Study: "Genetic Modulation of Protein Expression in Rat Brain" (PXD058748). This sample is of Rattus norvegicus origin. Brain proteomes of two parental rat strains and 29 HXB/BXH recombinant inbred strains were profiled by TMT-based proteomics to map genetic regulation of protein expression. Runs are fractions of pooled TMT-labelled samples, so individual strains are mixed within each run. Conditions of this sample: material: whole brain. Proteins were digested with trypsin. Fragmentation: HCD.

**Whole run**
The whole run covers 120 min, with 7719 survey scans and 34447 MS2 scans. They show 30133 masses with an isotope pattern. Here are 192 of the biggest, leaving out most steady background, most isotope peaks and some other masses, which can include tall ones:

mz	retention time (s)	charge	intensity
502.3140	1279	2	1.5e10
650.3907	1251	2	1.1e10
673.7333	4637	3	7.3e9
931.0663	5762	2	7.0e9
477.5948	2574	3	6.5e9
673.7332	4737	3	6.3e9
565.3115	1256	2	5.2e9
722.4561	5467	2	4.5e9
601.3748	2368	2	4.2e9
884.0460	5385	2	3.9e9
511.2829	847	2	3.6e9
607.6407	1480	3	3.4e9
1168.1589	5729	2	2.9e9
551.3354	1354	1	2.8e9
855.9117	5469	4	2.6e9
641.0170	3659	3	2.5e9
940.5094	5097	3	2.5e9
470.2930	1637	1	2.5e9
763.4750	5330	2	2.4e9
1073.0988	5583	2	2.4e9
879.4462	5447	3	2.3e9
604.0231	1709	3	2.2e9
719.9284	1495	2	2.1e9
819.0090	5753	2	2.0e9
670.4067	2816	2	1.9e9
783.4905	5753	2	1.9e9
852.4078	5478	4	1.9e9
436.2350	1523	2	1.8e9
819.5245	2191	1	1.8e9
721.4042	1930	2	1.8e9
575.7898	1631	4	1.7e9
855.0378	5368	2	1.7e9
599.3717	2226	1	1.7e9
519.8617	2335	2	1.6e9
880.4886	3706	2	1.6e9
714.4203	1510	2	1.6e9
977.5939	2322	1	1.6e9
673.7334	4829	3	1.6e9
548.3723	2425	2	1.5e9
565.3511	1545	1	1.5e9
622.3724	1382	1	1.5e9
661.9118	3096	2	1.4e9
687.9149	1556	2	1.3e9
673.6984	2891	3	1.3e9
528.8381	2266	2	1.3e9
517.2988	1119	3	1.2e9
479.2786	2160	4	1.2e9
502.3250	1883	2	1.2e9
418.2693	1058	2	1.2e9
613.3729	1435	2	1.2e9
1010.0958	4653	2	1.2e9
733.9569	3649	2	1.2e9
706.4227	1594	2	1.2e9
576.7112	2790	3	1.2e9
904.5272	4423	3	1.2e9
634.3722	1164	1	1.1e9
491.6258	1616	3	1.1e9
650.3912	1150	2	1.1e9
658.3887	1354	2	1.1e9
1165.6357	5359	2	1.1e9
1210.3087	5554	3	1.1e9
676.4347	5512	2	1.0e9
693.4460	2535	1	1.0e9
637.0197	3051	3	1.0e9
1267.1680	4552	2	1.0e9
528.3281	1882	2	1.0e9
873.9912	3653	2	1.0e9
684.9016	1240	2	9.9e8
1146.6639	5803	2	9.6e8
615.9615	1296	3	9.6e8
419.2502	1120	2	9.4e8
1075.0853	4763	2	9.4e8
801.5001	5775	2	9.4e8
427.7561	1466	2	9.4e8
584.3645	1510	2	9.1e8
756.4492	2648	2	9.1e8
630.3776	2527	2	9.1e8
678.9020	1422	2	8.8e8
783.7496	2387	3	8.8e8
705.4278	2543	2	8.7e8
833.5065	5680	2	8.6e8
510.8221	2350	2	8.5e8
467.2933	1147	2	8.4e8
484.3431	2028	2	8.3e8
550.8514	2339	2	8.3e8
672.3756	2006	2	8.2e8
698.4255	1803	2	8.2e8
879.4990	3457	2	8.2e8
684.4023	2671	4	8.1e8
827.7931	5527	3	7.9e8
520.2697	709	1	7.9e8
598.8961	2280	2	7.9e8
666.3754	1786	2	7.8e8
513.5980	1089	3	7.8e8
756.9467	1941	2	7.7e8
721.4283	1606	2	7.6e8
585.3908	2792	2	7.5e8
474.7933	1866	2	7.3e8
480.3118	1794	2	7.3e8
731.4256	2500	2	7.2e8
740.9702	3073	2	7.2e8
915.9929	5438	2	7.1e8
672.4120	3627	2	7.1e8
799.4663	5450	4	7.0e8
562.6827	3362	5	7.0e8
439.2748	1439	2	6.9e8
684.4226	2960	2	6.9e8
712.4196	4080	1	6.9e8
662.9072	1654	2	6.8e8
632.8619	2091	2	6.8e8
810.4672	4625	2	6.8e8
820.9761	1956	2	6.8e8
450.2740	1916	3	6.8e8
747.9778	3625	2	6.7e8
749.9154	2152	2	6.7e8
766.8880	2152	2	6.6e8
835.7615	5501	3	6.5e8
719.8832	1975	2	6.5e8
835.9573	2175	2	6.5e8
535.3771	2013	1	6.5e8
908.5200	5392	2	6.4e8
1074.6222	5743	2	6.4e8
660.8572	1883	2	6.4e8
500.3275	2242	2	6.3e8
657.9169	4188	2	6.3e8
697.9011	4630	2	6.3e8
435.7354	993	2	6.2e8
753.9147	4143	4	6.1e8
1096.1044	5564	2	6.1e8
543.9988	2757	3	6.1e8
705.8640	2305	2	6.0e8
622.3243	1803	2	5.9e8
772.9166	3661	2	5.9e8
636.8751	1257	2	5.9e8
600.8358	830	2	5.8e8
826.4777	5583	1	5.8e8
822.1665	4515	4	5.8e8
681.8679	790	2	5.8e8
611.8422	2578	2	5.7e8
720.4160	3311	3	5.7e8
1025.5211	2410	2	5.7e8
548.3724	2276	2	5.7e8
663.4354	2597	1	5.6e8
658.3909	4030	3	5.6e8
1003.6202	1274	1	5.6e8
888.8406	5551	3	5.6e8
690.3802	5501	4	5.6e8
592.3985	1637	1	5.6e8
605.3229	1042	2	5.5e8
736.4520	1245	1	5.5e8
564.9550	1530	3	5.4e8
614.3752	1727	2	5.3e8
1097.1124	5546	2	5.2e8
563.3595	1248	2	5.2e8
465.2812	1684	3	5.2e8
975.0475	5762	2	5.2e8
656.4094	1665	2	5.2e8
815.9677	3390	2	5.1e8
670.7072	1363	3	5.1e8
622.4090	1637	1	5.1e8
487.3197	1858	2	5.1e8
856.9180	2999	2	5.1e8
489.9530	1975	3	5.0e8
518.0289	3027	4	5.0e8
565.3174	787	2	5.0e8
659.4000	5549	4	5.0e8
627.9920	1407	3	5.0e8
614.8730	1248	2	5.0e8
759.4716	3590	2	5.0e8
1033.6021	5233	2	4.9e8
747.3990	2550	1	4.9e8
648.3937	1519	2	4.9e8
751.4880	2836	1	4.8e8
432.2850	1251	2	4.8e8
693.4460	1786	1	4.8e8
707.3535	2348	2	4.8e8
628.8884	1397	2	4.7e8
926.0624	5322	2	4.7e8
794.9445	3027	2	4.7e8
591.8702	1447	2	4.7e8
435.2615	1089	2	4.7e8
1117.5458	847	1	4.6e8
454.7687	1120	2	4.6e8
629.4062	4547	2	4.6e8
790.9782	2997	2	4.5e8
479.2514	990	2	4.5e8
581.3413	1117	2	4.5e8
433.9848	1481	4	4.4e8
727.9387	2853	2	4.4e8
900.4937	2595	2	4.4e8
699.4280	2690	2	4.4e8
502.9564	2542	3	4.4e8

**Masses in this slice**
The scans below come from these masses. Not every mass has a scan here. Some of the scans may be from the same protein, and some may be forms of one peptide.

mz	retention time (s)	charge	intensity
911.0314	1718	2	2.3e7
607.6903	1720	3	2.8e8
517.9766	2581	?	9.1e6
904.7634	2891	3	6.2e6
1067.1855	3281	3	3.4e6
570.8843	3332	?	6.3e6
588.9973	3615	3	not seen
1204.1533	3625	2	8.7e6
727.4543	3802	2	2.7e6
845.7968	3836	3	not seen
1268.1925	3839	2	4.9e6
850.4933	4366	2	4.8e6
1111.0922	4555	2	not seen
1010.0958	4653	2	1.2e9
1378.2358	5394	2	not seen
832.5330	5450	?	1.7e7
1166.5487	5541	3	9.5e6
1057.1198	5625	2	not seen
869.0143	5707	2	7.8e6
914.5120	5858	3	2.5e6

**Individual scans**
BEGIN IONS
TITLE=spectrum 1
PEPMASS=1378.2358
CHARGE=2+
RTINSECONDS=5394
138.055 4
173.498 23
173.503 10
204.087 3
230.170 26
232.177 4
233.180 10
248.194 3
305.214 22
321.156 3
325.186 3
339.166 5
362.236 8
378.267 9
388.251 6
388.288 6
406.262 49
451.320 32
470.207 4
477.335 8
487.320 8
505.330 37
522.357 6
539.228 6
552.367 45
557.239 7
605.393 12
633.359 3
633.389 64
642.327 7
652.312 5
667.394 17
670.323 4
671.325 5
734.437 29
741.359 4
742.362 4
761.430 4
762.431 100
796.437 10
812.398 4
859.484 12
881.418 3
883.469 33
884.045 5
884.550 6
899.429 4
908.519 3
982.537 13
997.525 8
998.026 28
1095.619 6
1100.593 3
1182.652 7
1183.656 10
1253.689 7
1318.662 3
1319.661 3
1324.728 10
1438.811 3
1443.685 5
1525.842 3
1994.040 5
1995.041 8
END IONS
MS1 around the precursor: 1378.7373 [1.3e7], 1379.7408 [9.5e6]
Annotated peaks:
- 451.320: y1
- 552.367: y2
- 667.394: y3
- 796.437: y4
- 883.469: y5
- 982.537: y6
- 1095.619: y7
- 1182.652: y8
- 1253.689: y9
- 1324.728: y10
- 1994.040: y17
- 997.525: y17++
- 406.262: b1
- 505.330: b2
- 633.389: b3
- 762.431: b4
- 859.484: b5
- 1100.593: b8
- 1318.662: b10
- 487.320: b2-H2O
- 378.267: a1
- 477.335: a2
- 605.393: a3
- 734.437: a4
- 339.166: internal-PPGS
- 470.207: internal-PPGSM
- 557.239: internal-PPGSMS
- 305.214: intact tag
- 1183.656: y8 M+1
- 1319.661: b10 M+1
- 1995.041: y17 M+1
Suggested sequence: (tmtpro)-TVQEPPGSMSIAASLVSEDTK(tmtpro)
Certainty: very high
From: RAB11-binding protein RELCH (Relch, A0A8I6ARP7)

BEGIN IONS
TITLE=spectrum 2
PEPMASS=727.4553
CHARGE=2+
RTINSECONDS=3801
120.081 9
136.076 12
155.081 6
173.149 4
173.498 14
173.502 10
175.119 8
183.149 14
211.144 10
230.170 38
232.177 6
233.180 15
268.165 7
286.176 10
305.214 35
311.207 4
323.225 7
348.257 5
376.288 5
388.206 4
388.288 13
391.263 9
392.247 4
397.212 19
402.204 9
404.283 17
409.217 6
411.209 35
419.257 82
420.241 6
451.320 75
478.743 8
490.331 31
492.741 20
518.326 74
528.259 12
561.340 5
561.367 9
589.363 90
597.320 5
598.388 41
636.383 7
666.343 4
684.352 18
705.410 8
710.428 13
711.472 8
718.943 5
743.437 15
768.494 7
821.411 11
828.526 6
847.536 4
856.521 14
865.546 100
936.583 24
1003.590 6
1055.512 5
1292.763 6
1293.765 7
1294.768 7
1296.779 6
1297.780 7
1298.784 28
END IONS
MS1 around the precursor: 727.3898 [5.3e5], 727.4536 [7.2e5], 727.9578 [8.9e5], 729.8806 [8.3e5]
Annotated peaks:
- 451.320: y1
- 598.388: y2
- 711.472: y3
- 768.494: y4
- 865.546: y5
- 936.583: y6
- 419.257: b1
- 518.326: b2
- 589.363: b3
- 743.437: b5
- 856.521: b6
- 1003.590: b7
- 391.263: a1
- 490.331: a2
- 561.367: a3
- 828.526: a6
- 718.943: p-NH3++
- 155.081: internal-PG
- 268.165: internal-VAP
- 120.081: immonium F
- 305.214: intact tag
Suggested sequence: (tmtpro)-NVAPGIFK(tmtpro)
Certainty: very high
From: ubiquitinyl hydrolase 1 (Usp24, A0A8I6A2B7)

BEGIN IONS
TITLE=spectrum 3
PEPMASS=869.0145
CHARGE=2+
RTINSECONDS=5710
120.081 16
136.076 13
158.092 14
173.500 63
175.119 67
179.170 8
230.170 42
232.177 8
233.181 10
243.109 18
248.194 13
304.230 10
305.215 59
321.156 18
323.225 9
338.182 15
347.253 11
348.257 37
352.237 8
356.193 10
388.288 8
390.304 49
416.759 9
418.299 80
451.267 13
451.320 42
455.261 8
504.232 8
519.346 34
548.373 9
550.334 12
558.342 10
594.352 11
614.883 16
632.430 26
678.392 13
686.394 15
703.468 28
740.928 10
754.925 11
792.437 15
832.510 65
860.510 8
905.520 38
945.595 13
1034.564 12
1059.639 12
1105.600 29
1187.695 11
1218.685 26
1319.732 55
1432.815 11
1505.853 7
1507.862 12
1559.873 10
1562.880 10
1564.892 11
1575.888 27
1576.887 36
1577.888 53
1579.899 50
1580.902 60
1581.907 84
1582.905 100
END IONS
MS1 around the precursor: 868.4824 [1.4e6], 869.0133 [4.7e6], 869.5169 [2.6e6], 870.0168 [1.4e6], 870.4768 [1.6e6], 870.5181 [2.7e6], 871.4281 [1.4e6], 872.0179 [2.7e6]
Annotated peaks:
- 175.119: y1
- 338.182: y2
- 451.267: y3
- 550.334: y4
- 678.392: y5
- 792.437: y6
- 905.520: y7
- 1034.564: y8
- 1105.600: y9
- 1218.685: y10
- 1319.732: y11
- 418.299: b1
- 519.346: b2
- 632.430: b3
- 703.468: b4
- 832.510: b5
- 945.595: b6
- 1059.639: b7
- 1187.695: b8
- 158.092: y1-NH3
- 321.156: y2-NH3
- 390.304: a1
- 860.510: p-NH3++
- 243.109: internal-NQ
- 356.193: internal-LNQ
- 455.261: internal-LNQV
- 136.076: immonium Y
- 305.215: intact tag
Suggested sequence: (tmtpro)-LTLAELNQVLYR
Certainty: very high
From: Glycogen debranching enzyme (Agl, A6HVA9)

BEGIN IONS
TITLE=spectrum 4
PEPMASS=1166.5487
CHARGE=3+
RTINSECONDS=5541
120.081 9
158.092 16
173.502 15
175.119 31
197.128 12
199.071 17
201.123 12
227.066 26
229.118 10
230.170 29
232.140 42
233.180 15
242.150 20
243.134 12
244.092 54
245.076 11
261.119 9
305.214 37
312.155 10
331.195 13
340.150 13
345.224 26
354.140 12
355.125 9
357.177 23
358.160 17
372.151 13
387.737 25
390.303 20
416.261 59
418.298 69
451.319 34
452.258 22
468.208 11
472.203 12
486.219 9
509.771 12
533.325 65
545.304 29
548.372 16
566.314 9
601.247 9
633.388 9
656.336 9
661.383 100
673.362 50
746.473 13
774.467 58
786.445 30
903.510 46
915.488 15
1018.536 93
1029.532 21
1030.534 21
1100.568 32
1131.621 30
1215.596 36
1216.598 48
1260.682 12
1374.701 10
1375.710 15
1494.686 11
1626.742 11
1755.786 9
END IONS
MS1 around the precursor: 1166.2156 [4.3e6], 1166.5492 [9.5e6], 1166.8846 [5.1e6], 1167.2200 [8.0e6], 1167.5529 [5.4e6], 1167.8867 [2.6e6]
Annotated peaks:
- 175.119: y1
- 232.140: y2
- 345.224: y3
- 416.261: y4
- 545.304: y5
- 673.362: y6
- 786.445: y7
- 915.488: y8
- 1029.532: y9
- 1100.568: y10
- 1215.596: y11
- 418.298: b1
- 533.325: b2
- 661.383: b3
- 774.467: b4
- 903.510: b5
- 1018.536: b6
- 1131.621: b7
- 1374.701: b9
- 158.092: y1-NH3
- 656.336: y6-NH3
- 390.303: a1
- 633.388: a3
- 746.473: a4
- 201.123: internal-DL-CO
- 227.066: internal-ED-H2O
- 229.118: internal-DL
- 242.150: internal-QI
- 243.134: internal-IE
- 244.092: internal-DQ
- 245.076: internal-ED
- 340.150: internal-IED-H2O
- 357.177: internal-DQI
- 358.160: internal-IED
- 372.151: internal-QDQ
- 472.203: internal-DLQD
- 486.219: internal-DQIE
- 305.214: intact tag
- 1030.534: y9 M+1
- 1216.598: y11 M+1
- 1375.710: b9 M+1
Suggested sequence: (tmtpro)-IDQIEDLQDQLEDM(ox)M(ox)EDANEIQEALGR
Certainty: very high
From: Charged multivesicular body protein 5 (Chmp5, Q4QQV8)

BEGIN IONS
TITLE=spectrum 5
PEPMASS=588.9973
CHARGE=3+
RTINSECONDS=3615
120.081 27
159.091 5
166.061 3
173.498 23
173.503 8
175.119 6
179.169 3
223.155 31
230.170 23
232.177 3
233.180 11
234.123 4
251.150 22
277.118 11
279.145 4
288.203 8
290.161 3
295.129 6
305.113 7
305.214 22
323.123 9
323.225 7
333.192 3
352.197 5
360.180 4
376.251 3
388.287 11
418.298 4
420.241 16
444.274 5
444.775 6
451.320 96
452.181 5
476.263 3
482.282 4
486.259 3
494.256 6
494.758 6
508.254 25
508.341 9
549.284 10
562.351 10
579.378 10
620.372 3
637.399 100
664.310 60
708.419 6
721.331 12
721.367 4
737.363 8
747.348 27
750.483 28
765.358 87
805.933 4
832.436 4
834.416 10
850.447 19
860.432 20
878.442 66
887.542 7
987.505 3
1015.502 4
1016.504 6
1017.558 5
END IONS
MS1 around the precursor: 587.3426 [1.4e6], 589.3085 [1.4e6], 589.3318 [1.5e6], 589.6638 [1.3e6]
Annotated peaks:
- 451.320: y1
- 637.399: y2
- 750.483: y3
- 887.542: y4
- 444.274: y4++
- 420.241: b1
- 549.284: b2
- 664.310: b3
- 765.358: b4
- 878.442: b5
- 1015.502: b6
- 508.254: b6++
- 620.372: y2-NH3
- 747.348: b4-H2O
- 860.432: b5-H2O
- 737.363: a4
- 850.447: a5
- 987.505: a6
- 223.155: internal-IH-CO
- 251.150: internal-IH
- 352.197: internal-TIH
- 159.091: immonium W
- 305.214: intact tag
Suggested sequence: (tmtpro)-DEDTIHIWK(tmtpro)
Certainty: very high
From: Plexin-B2 (Plxnb2, A6K7K6)

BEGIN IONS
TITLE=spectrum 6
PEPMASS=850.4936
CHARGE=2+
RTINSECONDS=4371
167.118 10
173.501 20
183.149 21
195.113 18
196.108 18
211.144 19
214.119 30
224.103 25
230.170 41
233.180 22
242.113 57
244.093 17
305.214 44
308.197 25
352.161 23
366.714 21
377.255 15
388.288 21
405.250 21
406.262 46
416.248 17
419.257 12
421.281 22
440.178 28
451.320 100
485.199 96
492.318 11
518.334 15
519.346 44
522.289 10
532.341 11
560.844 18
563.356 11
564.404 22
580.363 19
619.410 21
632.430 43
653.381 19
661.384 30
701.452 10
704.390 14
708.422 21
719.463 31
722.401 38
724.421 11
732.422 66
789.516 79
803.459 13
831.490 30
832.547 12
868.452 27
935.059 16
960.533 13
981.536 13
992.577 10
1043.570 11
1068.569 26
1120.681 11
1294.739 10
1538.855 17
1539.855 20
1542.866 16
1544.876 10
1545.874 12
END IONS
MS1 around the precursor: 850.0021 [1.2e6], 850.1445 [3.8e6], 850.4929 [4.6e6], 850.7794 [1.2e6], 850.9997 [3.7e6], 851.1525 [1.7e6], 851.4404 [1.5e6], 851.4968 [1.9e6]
Annotated peaks:
- 451.320: y1
- 580.363: y2
- 708.422: y4
- 868.452: y5
- 981.536: y6
- 1068.569: y7
- 1294.739: y9
- 406.262: b1
- 519.346: b2
- 632.430: b3
- 719.463: b4
- 832.547: b5
- 992.577: b6
- 701.452: b4-H2O
- 305.214: intact tag
Suggested sequence: (tmtpro)-TLLSLC(cam)GAEK(tmtpro)
Certainty: high
From: ubiquitinyl hydrolase 1 (Usp24, A0A8I6A2B7)

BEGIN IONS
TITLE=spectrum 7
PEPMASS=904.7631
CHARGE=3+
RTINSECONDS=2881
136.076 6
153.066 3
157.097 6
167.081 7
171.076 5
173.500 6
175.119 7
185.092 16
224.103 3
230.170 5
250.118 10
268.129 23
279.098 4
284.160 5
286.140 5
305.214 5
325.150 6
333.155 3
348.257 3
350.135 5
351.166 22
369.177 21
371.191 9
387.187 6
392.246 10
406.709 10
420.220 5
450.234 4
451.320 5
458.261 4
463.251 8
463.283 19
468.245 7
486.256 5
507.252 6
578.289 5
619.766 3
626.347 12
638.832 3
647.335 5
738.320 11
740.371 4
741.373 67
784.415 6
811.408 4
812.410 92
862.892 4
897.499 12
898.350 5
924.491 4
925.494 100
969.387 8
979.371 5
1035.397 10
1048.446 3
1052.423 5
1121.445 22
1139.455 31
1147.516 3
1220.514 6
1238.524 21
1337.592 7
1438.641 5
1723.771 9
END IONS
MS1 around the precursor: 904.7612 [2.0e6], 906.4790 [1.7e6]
Annotated peaks:
- 175.119: y1
- 420.220: y4
- 507.252: y5
- 578.289: y6
- 738.320: y7
- 898.350: y8
- 969.387: y9
- 392.246: b1
- 463.283: b2
- 626.347: b3
- 741.373: b4
- 812.410: b5
- 925.494: b6
- 1052.423: y10-CH4SO
- 1139.455: y11-CH4SO
- 1238.524: y12-CH4SO
- 1337.592: y13-CH4SO
- 1438.641: y14-CH4SO
- 1723.771: y17-CH4SO
- 784.415: a5
- 897.499: a6
- 157.097: internal-PS-CO
- 167.081: internal-PS-H2O
- 185.092: internal-PS
- 268.129: internal-PST-H2O
- 279.098: internal-YD
- 286.140: internal-PST
- 350.135: internal-AYD
- 387.187: internal-PSTT
- 486.256: internal-PSTTV
- 136.076: immonium Y
- 305.214: intact tag
Suggested sequence: (tmtpro)-SAYDALPSTTVVSM(ox)AC(cam)C(cam)ASGSTR
Certainty: high
From: Glycogen debranching enzyme (Agl, A6HVA9)

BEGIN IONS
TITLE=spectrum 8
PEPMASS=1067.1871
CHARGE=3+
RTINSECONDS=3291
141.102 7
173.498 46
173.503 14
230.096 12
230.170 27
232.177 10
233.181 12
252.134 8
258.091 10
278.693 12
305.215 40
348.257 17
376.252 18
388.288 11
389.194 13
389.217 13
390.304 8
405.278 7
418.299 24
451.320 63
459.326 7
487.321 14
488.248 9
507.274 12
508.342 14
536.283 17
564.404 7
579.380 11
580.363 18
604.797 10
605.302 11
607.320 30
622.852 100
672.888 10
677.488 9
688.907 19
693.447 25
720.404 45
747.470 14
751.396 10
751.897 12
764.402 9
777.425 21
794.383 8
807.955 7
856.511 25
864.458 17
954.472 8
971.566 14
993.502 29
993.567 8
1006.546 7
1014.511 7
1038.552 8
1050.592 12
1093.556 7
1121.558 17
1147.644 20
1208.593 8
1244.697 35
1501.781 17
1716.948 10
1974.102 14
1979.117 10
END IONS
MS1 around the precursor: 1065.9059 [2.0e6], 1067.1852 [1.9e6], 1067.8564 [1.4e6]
Annotated peaks:
- 451.320: y1
- 580.363: y2
- 693.447: y3
- 856.511: y4
- 993.567: y5
- 1050.592: y6
- 1147.644: y7
- 1244.697: y8
- 622.852: y8++
- 1501.781: y10
- 751.396: y10++
- 376.252: b1
- 536.283: b2
- 607.320: b3
- 720.404: b4
- 777.425: b5
- 864.458: b6
- 993.502: b7
- 1121.558: b8
- 1208.593: b9
- 348.257: a1
- 230.096: internal-PC(cam)-CO
- 252.134: internal-PPG
- 258.091: internal-PC(cam)
- 389.194: internal-PPGH
- 305.215: intact tag
- 751.897: y10++ M+1
Suggested sequence: (tmtpro)-AC(cam)ALGSEQSGSSC(cam)VPC(cam)PPGHYIEK(tmtpro)
Certainty: very high
From: Similar to RIKEN cDNA 9330182L06 (Predicted), isoform CRA_a (Elapor2, A6K224)

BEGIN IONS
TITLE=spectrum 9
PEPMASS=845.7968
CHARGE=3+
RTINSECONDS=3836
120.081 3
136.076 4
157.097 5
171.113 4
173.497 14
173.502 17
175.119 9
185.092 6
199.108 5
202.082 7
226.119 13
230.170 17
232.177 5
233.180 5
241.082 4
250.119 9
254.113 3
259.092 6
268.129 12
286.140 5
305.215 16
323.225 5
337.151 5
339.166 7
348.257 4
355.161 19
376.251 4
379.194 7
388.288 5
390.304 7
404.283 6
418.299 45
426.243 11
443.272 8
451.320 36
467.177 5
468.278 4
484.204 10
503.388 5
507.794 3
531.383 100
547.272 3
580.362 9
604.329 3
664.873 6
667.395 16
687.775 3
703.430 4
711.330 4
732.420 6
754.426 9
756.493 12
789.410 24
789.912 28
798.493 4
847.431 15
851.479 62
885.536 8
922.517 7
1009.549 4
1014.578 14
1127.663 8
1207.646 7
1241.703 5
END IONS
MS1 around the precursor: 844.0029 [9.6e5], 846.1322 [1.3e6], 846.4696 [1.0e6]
Annotated peaks:
- 451.320: y1
- 580.362: y2
- 667.395: y3
- 754.426: y4
- 851.479: y5
- 426.243: y5++
- 922.517: y6
- 1009.549: y7
- 1207.646: y9
- 604.329: y9++
- 418.299: b1
- 531.383: b2
- 756.493: b4
- 885.536: b5
- 1014.578: b6
- 1127.663: b7
- 1241.703: b8
- 390.304: a1
- 503.388: a2
- 157.097: internal-SP-CO
- 171.113: internal-PT-CO
- 185.092: internal-SP
- 199.108: internal-PT
- 202.082: internal-NS
- 226.119: internal-PQ
- 241.082: internal-EE-H2O
- 259.092: internal-EE
- 268.129: internal-SPT-H2O
- 286.140: internal-SPT
- 337.151: internal-PQE-H2O
- 355.161: internal-PQE
- 484.204: internal-PQEE
- 711.330: internal-PQEELN
- 305.215: intact tag
Suggested sequence: (tmtpro)-IIPQEELNSPTSAPSSEK(tmtpro)
Certainty: very high
From: Membrane associated guanylate kinase, WW and PDZ domain containing 2 (Magi2, A0A8I6AQ06)

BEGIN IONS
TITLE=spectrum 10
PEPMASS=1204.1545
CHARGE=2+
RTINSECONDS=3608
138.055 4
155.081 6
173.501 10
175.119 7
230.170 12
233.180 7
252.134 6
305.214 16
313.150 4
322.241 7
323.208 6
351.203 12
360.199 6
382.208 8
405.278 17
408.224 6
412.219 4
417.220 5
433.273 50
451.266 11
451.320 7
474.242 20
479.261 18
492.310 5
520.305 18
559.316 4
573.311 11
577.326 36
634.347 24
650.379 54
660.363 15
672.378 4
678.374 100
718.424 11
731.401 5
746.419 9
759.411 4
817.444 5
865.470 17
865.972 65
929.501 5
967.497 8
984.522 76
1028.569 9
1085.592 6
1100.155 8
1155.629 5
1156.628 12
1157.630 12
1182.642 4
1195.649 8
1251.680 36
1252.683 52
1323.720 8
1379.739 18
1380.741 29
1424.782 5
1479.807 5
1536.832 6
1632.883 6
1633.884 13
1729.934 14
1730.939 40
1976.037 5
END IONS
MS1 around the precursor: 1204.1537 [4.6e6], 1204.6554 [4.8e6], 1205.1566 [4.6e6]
Annotated peaks:
- 175.119: y1
- 360.199: y4
- 417.220: y5
- 474.242: y6
- 573.311: y7
- 672.378: y8
- 759.411: y9
- 984.522: y12
- 1251.680: y15
- 1379.739: y17
- 1632.883: y20
- 1729.934: y21
- 865.470: y21++
- 433.273: b1
- 520.305: b2
- 577.326: b3
- 678.374: b4
- 929.501: b7
- 1028.569: b8
- 1085.592: b9
- 1156.628: b10
- 967.497: y12-NH3
- 731.401: y18-NH3++
- 559.316: b3-H2O
- 660.363: b4-H2O
- 405.278: a1
- 492.310: a2
- 650.379: a4
- 1195.649: p-NH3++
- 155.081: internal-PG
- 252.134: internal-PPG
- 313.150: internal-PGAS
- 351.203: internal-PPGV
- 382.208: internal-PGVGA
- 408.224: internal-PPGVG
- 412.219: internal-PGASV
- 479.261: internal-PPGVGA
- 305.214: intact tag
- 1157.630: b10 M+1
- 1252.683: y15 M+1
- 1380.741: y17 M+1
Suggested sequence: (tmtpro)-QSGTPPGVGAPGIPGASVVGGAGGR
Certainty: very high
From: RAB11-binding protein RELCH (Relch, A0A8I6ARP7)

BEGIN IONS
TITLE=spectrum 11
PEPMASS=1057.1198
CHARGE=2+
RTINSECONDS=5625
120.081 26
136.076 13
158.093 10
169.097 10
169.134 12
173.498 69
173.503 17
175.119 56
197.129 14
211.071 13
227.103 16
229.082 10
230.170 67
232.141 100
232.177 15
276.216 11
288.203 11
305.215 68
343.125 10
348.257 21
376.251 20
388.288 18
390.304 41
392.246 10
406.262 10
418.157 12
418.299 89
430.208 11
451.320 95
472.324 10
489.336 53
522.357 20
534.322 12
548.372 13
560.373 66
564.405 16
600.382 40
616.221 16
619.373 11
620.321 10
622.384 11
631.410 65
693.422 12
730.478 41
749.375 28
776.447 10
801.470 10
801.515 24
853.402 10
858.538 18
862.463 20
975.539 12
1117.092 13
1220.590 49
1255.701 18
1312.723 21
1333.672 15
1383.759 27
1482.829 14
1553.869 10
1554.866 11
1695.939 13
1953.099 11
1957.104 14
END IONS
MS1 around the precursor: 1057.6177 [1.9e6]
Annotated peaks:
- 175.119: y1
- 232.141: y2
- 1255.701: y13
- 1312.723: y14
- 1383.759: y15
- 1482.829: y16
- 1553.869: y17
- 1695.939: y19
- 418.299: b1
- 489.336: b2
- 560.373: b3
- 631.410: b4
- 730.478: b5
- 801.515: b6
- 858.538: b7
- 158.093: y1-NH3
- 390.304: a1
- 305.215: intact tag
- 1554.866: y17 M+1
Suggested sequence: (tmtpro)-LAAAVAGPGGLTGLTLVDGR
Certainty: high
From: ubiquitinyl hydrolase 1 (Usp24, A0A8I6A2B7)

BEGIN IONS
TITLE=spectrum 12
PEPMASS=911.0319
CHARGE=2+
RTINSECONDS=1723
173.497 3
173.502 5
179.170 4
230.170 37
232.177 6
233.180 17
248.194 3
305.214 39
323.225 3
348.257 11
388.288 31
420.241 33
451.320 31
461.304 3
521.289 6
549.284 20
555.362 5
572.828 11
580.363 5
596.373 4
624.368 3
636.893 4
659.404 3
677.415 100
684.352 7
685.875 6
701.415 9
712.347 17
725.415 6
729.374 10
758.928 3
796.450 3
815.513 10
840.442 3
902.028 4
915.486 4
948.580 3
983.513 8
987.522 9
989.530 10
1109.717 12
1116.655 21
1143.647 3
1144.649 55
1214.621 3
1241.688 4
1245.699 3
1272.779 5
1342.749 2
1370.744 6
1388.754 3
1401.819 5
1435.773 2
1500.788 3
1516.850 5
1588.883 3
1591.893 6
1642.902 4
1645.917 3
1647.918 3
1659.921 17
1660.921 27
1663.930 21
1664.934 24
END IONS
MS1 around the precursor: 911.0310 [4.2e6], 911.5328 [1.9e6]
Annotated peaks:
- 451.320: y1
- 580.363: y2
- 677.415: y3
- 1109.717: y4
- 555.362: y4++
- 1272.779: y5
- 636.893: y5++
- 1401.819: y6
- 701.415: y6++
- 420.241: b1
- 549.284: b2
- 712.347: b3
- 1144.649: b4
- 572.828: b4++
- 1370.744: b6
- 685.875: b6++
- 659.404: y3-H2O
- 521.289: a2
- 684.352: a3
- 1116.655: a4
- 1342.749: a6
- 902.028: p-H2O++
- 596.373: internal-YK(tmtpro)
- 725.415: internal-EYK(tmtpro)
- 305.214: intact tag
Suggested sequence: (tmtpro)-DEYK(tmtpro)PEK(tmtpro)
Certainty: very high
From: Pleckstrin and Sec7 domain containing 3 (Psd3, D4A404)

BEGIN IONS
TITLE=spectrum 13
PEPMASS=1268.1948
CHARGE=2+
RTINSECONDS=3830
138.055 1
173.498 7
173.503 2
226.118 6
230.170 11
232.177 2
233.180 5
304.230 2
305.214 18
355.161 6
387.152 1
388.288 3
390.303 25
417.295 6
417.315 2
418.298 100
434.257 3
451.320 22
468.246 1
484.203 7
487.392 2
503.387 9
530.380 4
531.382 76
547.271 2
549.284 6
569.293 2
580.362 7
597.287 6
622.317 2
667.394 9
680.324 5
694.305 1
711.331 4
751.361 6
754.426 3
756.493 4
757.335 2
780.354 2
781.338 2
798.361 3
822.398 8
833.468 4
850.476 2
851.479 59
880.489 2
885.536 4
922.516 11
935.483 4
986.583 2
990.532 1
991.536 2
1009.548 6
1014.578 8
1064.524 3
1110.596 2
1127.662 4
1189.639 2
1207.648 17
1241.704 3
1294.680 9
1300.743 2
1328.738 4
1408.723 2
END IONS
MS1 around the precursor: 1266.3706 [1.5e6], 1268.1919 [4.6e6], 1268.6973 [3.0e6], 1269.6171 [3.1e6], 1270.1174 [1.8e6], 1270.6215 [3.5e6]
The same neutral mass as scan 9, in a different charge state and at about the same time. The peaks in common include scan 9's y1, y2, y3, y4, y5, y6, y7 and y9.
Annotated peaks:
- 451.320: y1
- 580.362: y2
- 667.394: y3
- 754.426: y4
- 851.479: y5
- 922.516: y6
- 1009.548: y7
- 1110.596: y8
- 1207.648: y9
- 1294.680: y10
- 1408.723: y11
- 418.298: b1
- 531.382: b2
- 756.493: b4
- 885.536: b5
- 1014.578: b6
- 1127.662: b7
- 1241.704: b8
- 1328.738: b9
- 833.468: y5-H2O
- 991.536: y7-H2O
- 1189.639: y9-H2O
- 390.303: a1
- 503.387: a2
- 986.583: a6
- 1300.743: a9
- 226.118: internal-PQ
- 355.161: internal-PQE
- 387.152: internal-QEE
- 468.246: internal-IPQE
- 484.203: internal-PQEE
- 597.287: internal-PQEEL
- 711.331: internal-PQEELN
- 305.214: intact tag
Suggested sequence: (tmtpro)-IIPQEELNSPTSAPSSEK(tmtpro)
Certainty: very high
From: Membrane associated guanylate kinase, WW and PDZ domain containing 2 (Magi2, A0A8I6AQ06)

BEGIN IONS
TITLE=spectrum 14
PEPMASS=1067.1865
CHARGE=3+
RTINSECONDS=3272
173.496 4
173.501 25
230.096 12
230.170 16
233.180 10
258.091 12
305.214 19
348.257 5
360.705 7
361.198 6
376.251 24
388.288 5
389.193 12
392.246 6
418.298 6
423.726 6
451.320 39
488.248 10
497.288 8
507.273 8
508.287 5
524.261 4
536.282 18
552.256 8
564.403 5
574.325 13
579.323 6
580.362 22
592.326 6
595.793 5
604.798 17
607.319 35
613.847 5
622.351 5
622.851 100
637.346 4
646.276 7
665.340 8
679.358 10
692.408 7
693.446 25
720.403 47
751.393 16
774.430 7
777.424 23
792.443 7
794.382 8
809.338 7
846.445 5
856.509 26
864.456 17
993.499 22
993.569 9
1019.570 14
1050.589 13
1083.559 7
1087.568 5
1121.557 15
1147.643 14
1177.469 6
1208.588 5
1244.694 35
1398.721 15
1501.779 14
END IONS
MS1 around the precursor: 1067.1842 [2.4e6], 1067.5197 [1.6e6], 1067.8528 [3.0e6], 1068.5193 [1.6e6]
Same precursor as scan 8 and at about the same time. Shared peaks include scan 8's y4, y5, y6, y7, y8, y8++, y10 and y10++.
Annotated peaks:
- 451.320: y1
- 580.362: y2
- 693.446: y3
- 856.509: y4
- 993.569: y5
- 497.288: y5++
- 1050.589: y6
- 1147.643: y7
- 574.325: y7++
- 1244.694: y8
- 622.851: y8++
- 1501.779: y10
- 751.393: y10++
- 376.251: b1
- 536.282: b2
- 607.319: b3
- 720.403: b4
- 777.424: b5
- 864.456: b6
- 993.499: b7
- 1121.557: b8
- 1208.588: b9
- 613.847: y8-H2O++
- 846.445: b6-H2O
- 348.257: a1
- 508.287: a2
- 579.323: a3
- 692.408: a4
- 230.096: internal-PC(cam)-CO
- 258.091: internal-PC(cam)
- 389.193: internal-PPGH
- 552.256: internal-PPGHY
- 646.276: internal-PC(cam)PPGH
- 665.340: internal-PPGHYI
- 305.214: intact tag
Suggested sequence: (tmtpro)-AC(cam)ALGSEQSGSSC(cam)VPC(cam)PPGHYIEK(tmtpro)
Certainty: very high
From: Similar to RIKEN cDNA 9330182L06 (Predicted), isoform CRA_a (Elapor2, A6K224)

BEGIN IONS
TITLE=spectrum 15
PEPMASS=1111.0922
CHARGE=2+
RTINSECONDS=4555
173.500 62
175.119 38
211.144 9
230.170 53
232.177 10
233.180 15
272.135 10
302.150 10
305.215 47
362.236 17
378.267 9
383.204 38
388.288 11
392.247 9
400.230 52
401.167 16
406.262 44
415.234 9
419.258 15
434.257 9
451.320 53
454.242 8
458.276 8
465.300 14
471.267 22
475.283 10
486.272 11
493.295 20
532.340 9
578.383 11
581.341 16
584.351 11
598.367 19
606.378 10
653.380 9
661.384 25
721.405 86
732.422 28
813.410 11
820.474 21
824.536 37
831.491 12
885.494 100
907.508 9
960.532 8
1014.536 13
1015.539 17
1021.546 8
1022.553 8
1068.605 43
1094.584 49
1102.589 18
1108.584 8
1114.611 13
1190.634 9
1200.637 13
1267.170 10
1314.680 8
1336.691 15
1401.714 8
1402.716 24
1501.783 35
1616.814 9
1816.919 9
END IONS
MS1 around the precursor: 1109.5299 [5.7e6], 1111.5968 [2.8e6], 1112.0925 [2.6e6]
Annotated peaks:
- 175.119: y1
- 400.230: y4
- 471.267: y5
- 584.351: y6
- 885.494: y9
- 1014.536: y10
- 1200.637: y12
- 1314.680: y13
- 1401.714: y14
- 406.262: b1
- 493.295: b2
- 606.378: b3
- 721.405: b4
- 820.474: b5
- 907.508: b6
- 1021.546: b7
- 1108.584: b8
- 1336.691: b10
- 383.204: y4-NH3
- 454.242: y5-NH3
- 475.283: b2-H2O
- 1190.634: b9-NH3
- 378.267: a1
- 465.300: a2
- 578.383: a3
- 1102.589: p-NH3++
- 302.150: internal-PGF
- 415.234: internal-PGFL
- 486.272: internal-PGFLA
- 305.215: intact tag
- 1022.553: b7 M+1
Suggested sequence: (tmtpro)-TSLDVSNSVEPGFLAPGAR
Certainty: very high
From: Neuron navigator 1 (Nav1, D4A5I4)

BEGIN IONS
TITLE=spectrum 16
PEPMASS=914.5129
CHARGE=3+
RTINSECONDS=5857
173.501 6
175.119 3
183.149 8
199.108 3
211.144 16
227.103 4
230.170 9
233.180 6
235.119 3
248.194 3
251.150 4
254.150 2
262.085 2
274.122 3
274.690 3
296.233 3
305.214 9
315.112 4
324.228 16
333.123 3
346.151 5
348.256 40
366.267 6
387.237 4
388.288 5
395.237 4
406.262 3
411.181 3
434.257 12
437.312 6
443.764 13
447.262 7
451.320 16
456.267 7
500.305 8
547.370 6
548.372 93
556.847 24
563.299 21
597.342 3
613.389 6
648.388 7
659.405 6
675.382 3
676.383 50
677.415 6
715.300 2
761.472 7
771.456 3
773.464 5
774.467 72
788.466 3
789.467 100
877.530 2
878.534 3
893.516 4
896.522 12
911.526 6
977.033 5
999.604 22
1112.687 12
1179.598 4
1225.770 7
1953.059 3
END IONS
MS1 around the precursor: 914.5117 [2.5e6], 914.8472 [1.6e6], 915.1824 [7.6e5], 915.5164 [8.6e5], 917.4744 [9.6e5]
Annotated peaks:
- 451.320: y1
- 548.372: y2
- 274.690: y2++
- 677.415: y3
- 774.467: y4
- 911.526: y5
- 456.267: y5++
- 1953.059: y14
- 977.033: y14++
- 434.257: b1
- 563.299: b2
- 676.383: b3
- 789.467: b4
- 999.604: b6
- 1112.687: b7
- 1225.770: b8
- 659.405: y3-H2O
- 893.516: y5-H2O
- 447.262: y5-H2O++
- 771.456: b4-H2O
- 406.262: a1
- 648.388: a3
- 761.472: a4
- 183.149: internal-IP-CO
- 199.108: internal-PE-CO
- 211.144: internal-IP
- 227.103: internal-PE
- 235.119: internal-HP
- 251.150: internal-LH
- 262.085: internal-C(cam)T
- 274.122: internal-LC(cam)
- 315.112: internal-C(cam)TA-H2O
- 324.228: internal-LIP
- 333.123: internal-C(cam)TA
- 411.181: internal-C(cam)LH
- 437.312: internal-LIPL
- 597.342: internal-PLILC(cam)
- 305.214: intact tag
Suggested sequence: (tmtpro)-EELIPLILC(cam)TAC(cam)LHPEPK(tmtpro)
Certainty: very high
From: RAB11-binding protein RELCH (Relch, A0A8I6ARP7)

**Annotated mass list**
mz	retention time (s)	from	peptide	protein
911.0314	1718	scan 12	(tmtpro)-DEYK(tmtpro)PEK(tmtpro)	Psd3
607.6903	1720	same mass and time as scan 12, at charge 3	(tmtpro)-DEYK(tmtpro)PEK(tmtpro)	Psd3
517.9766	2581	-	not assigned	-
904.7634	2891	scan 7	(tmtpro)-SAYDALPSTTVVSM(ox)AC(cam)C(cam)ASGSTR	Agl
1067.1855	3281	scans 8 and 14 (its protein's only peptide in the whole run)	(tmtpro)-AC(cam)ALGSEQSGSSC(cam)VPC(cam)PPGHYIEK(tmtpro)	Elapor2 (rests on one peptide)
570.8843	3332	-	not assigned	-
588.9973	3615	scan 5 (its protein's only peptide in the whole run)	(tmtpro)-DEDTIHIWK(tmtpro)	Plxnb2 (rests on one peptide)
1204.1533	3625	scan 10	(tmtpro)-QSGTPPGVGAPGIPGASVVGGAGGR	Relch
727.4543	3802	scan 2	(tmtpro)-NVAPGIFK(tmtpro)	Usp24
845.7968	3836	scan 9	(tmtpro)-IIPQEELNSPTSAPSSEK(tmtpro)	Magi2
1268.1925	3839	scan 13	(tmtpro)-IIPQEELNSPTSAPSSEK(tmtpro)	Magi2
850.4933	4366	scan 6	(tmtpro)-TLLSLC(cam)GAEK(tmtpro)	Usp24
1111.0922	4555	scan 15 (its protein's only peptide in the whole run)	(tmtpro)-TSLDVSNSVEPGFLAPGAR	Nav1 (rests on one peptide)
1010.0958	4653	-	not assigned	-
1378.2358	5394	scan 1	(tmtpro)-TVQEPPGSMSIAASLVSEDTK(tmtpro)	Relch
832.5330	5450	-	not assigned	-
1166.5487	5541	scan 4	(tmtpro)-IDQIEDLQDQLEDM(ox)M(ox)EDANEIQEALGR	Chmp5
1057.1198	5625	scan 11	(tmtpro)-LAAAVAGPGGLTGLTLVDGR	Usp24
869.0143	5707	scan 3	(tmtpro)-LTLAELNQVLYR	Agl
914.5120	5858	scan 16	(tmtpro)-EELIPLILC(cam)TAC(cam)LHPEPK(tmtpro)	Relch

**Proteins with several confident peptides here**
- Scans 1, 10 and 16: 3 peptides of RAB11-binding protein RELCH (Relch, A0A8I6ARP7). These scans cover residues 140-164, 542-559 and 1173-1193 of its 1218 residues.
- Scans 2, 6 and 11: 3 peptides of ubiquitinyl hydrolase 1 (Usp24, A0A8I6A2B7). These scans cover residues 699-718, 1592-1601 and 2375-2382 of its 2637 residues.
- Scans 3 and 7: 2 peptides of Glycogen debranching enzyme (Agl, A6HVA9). These scans cover residues 636-658 and 899-910 of its 1532 residues.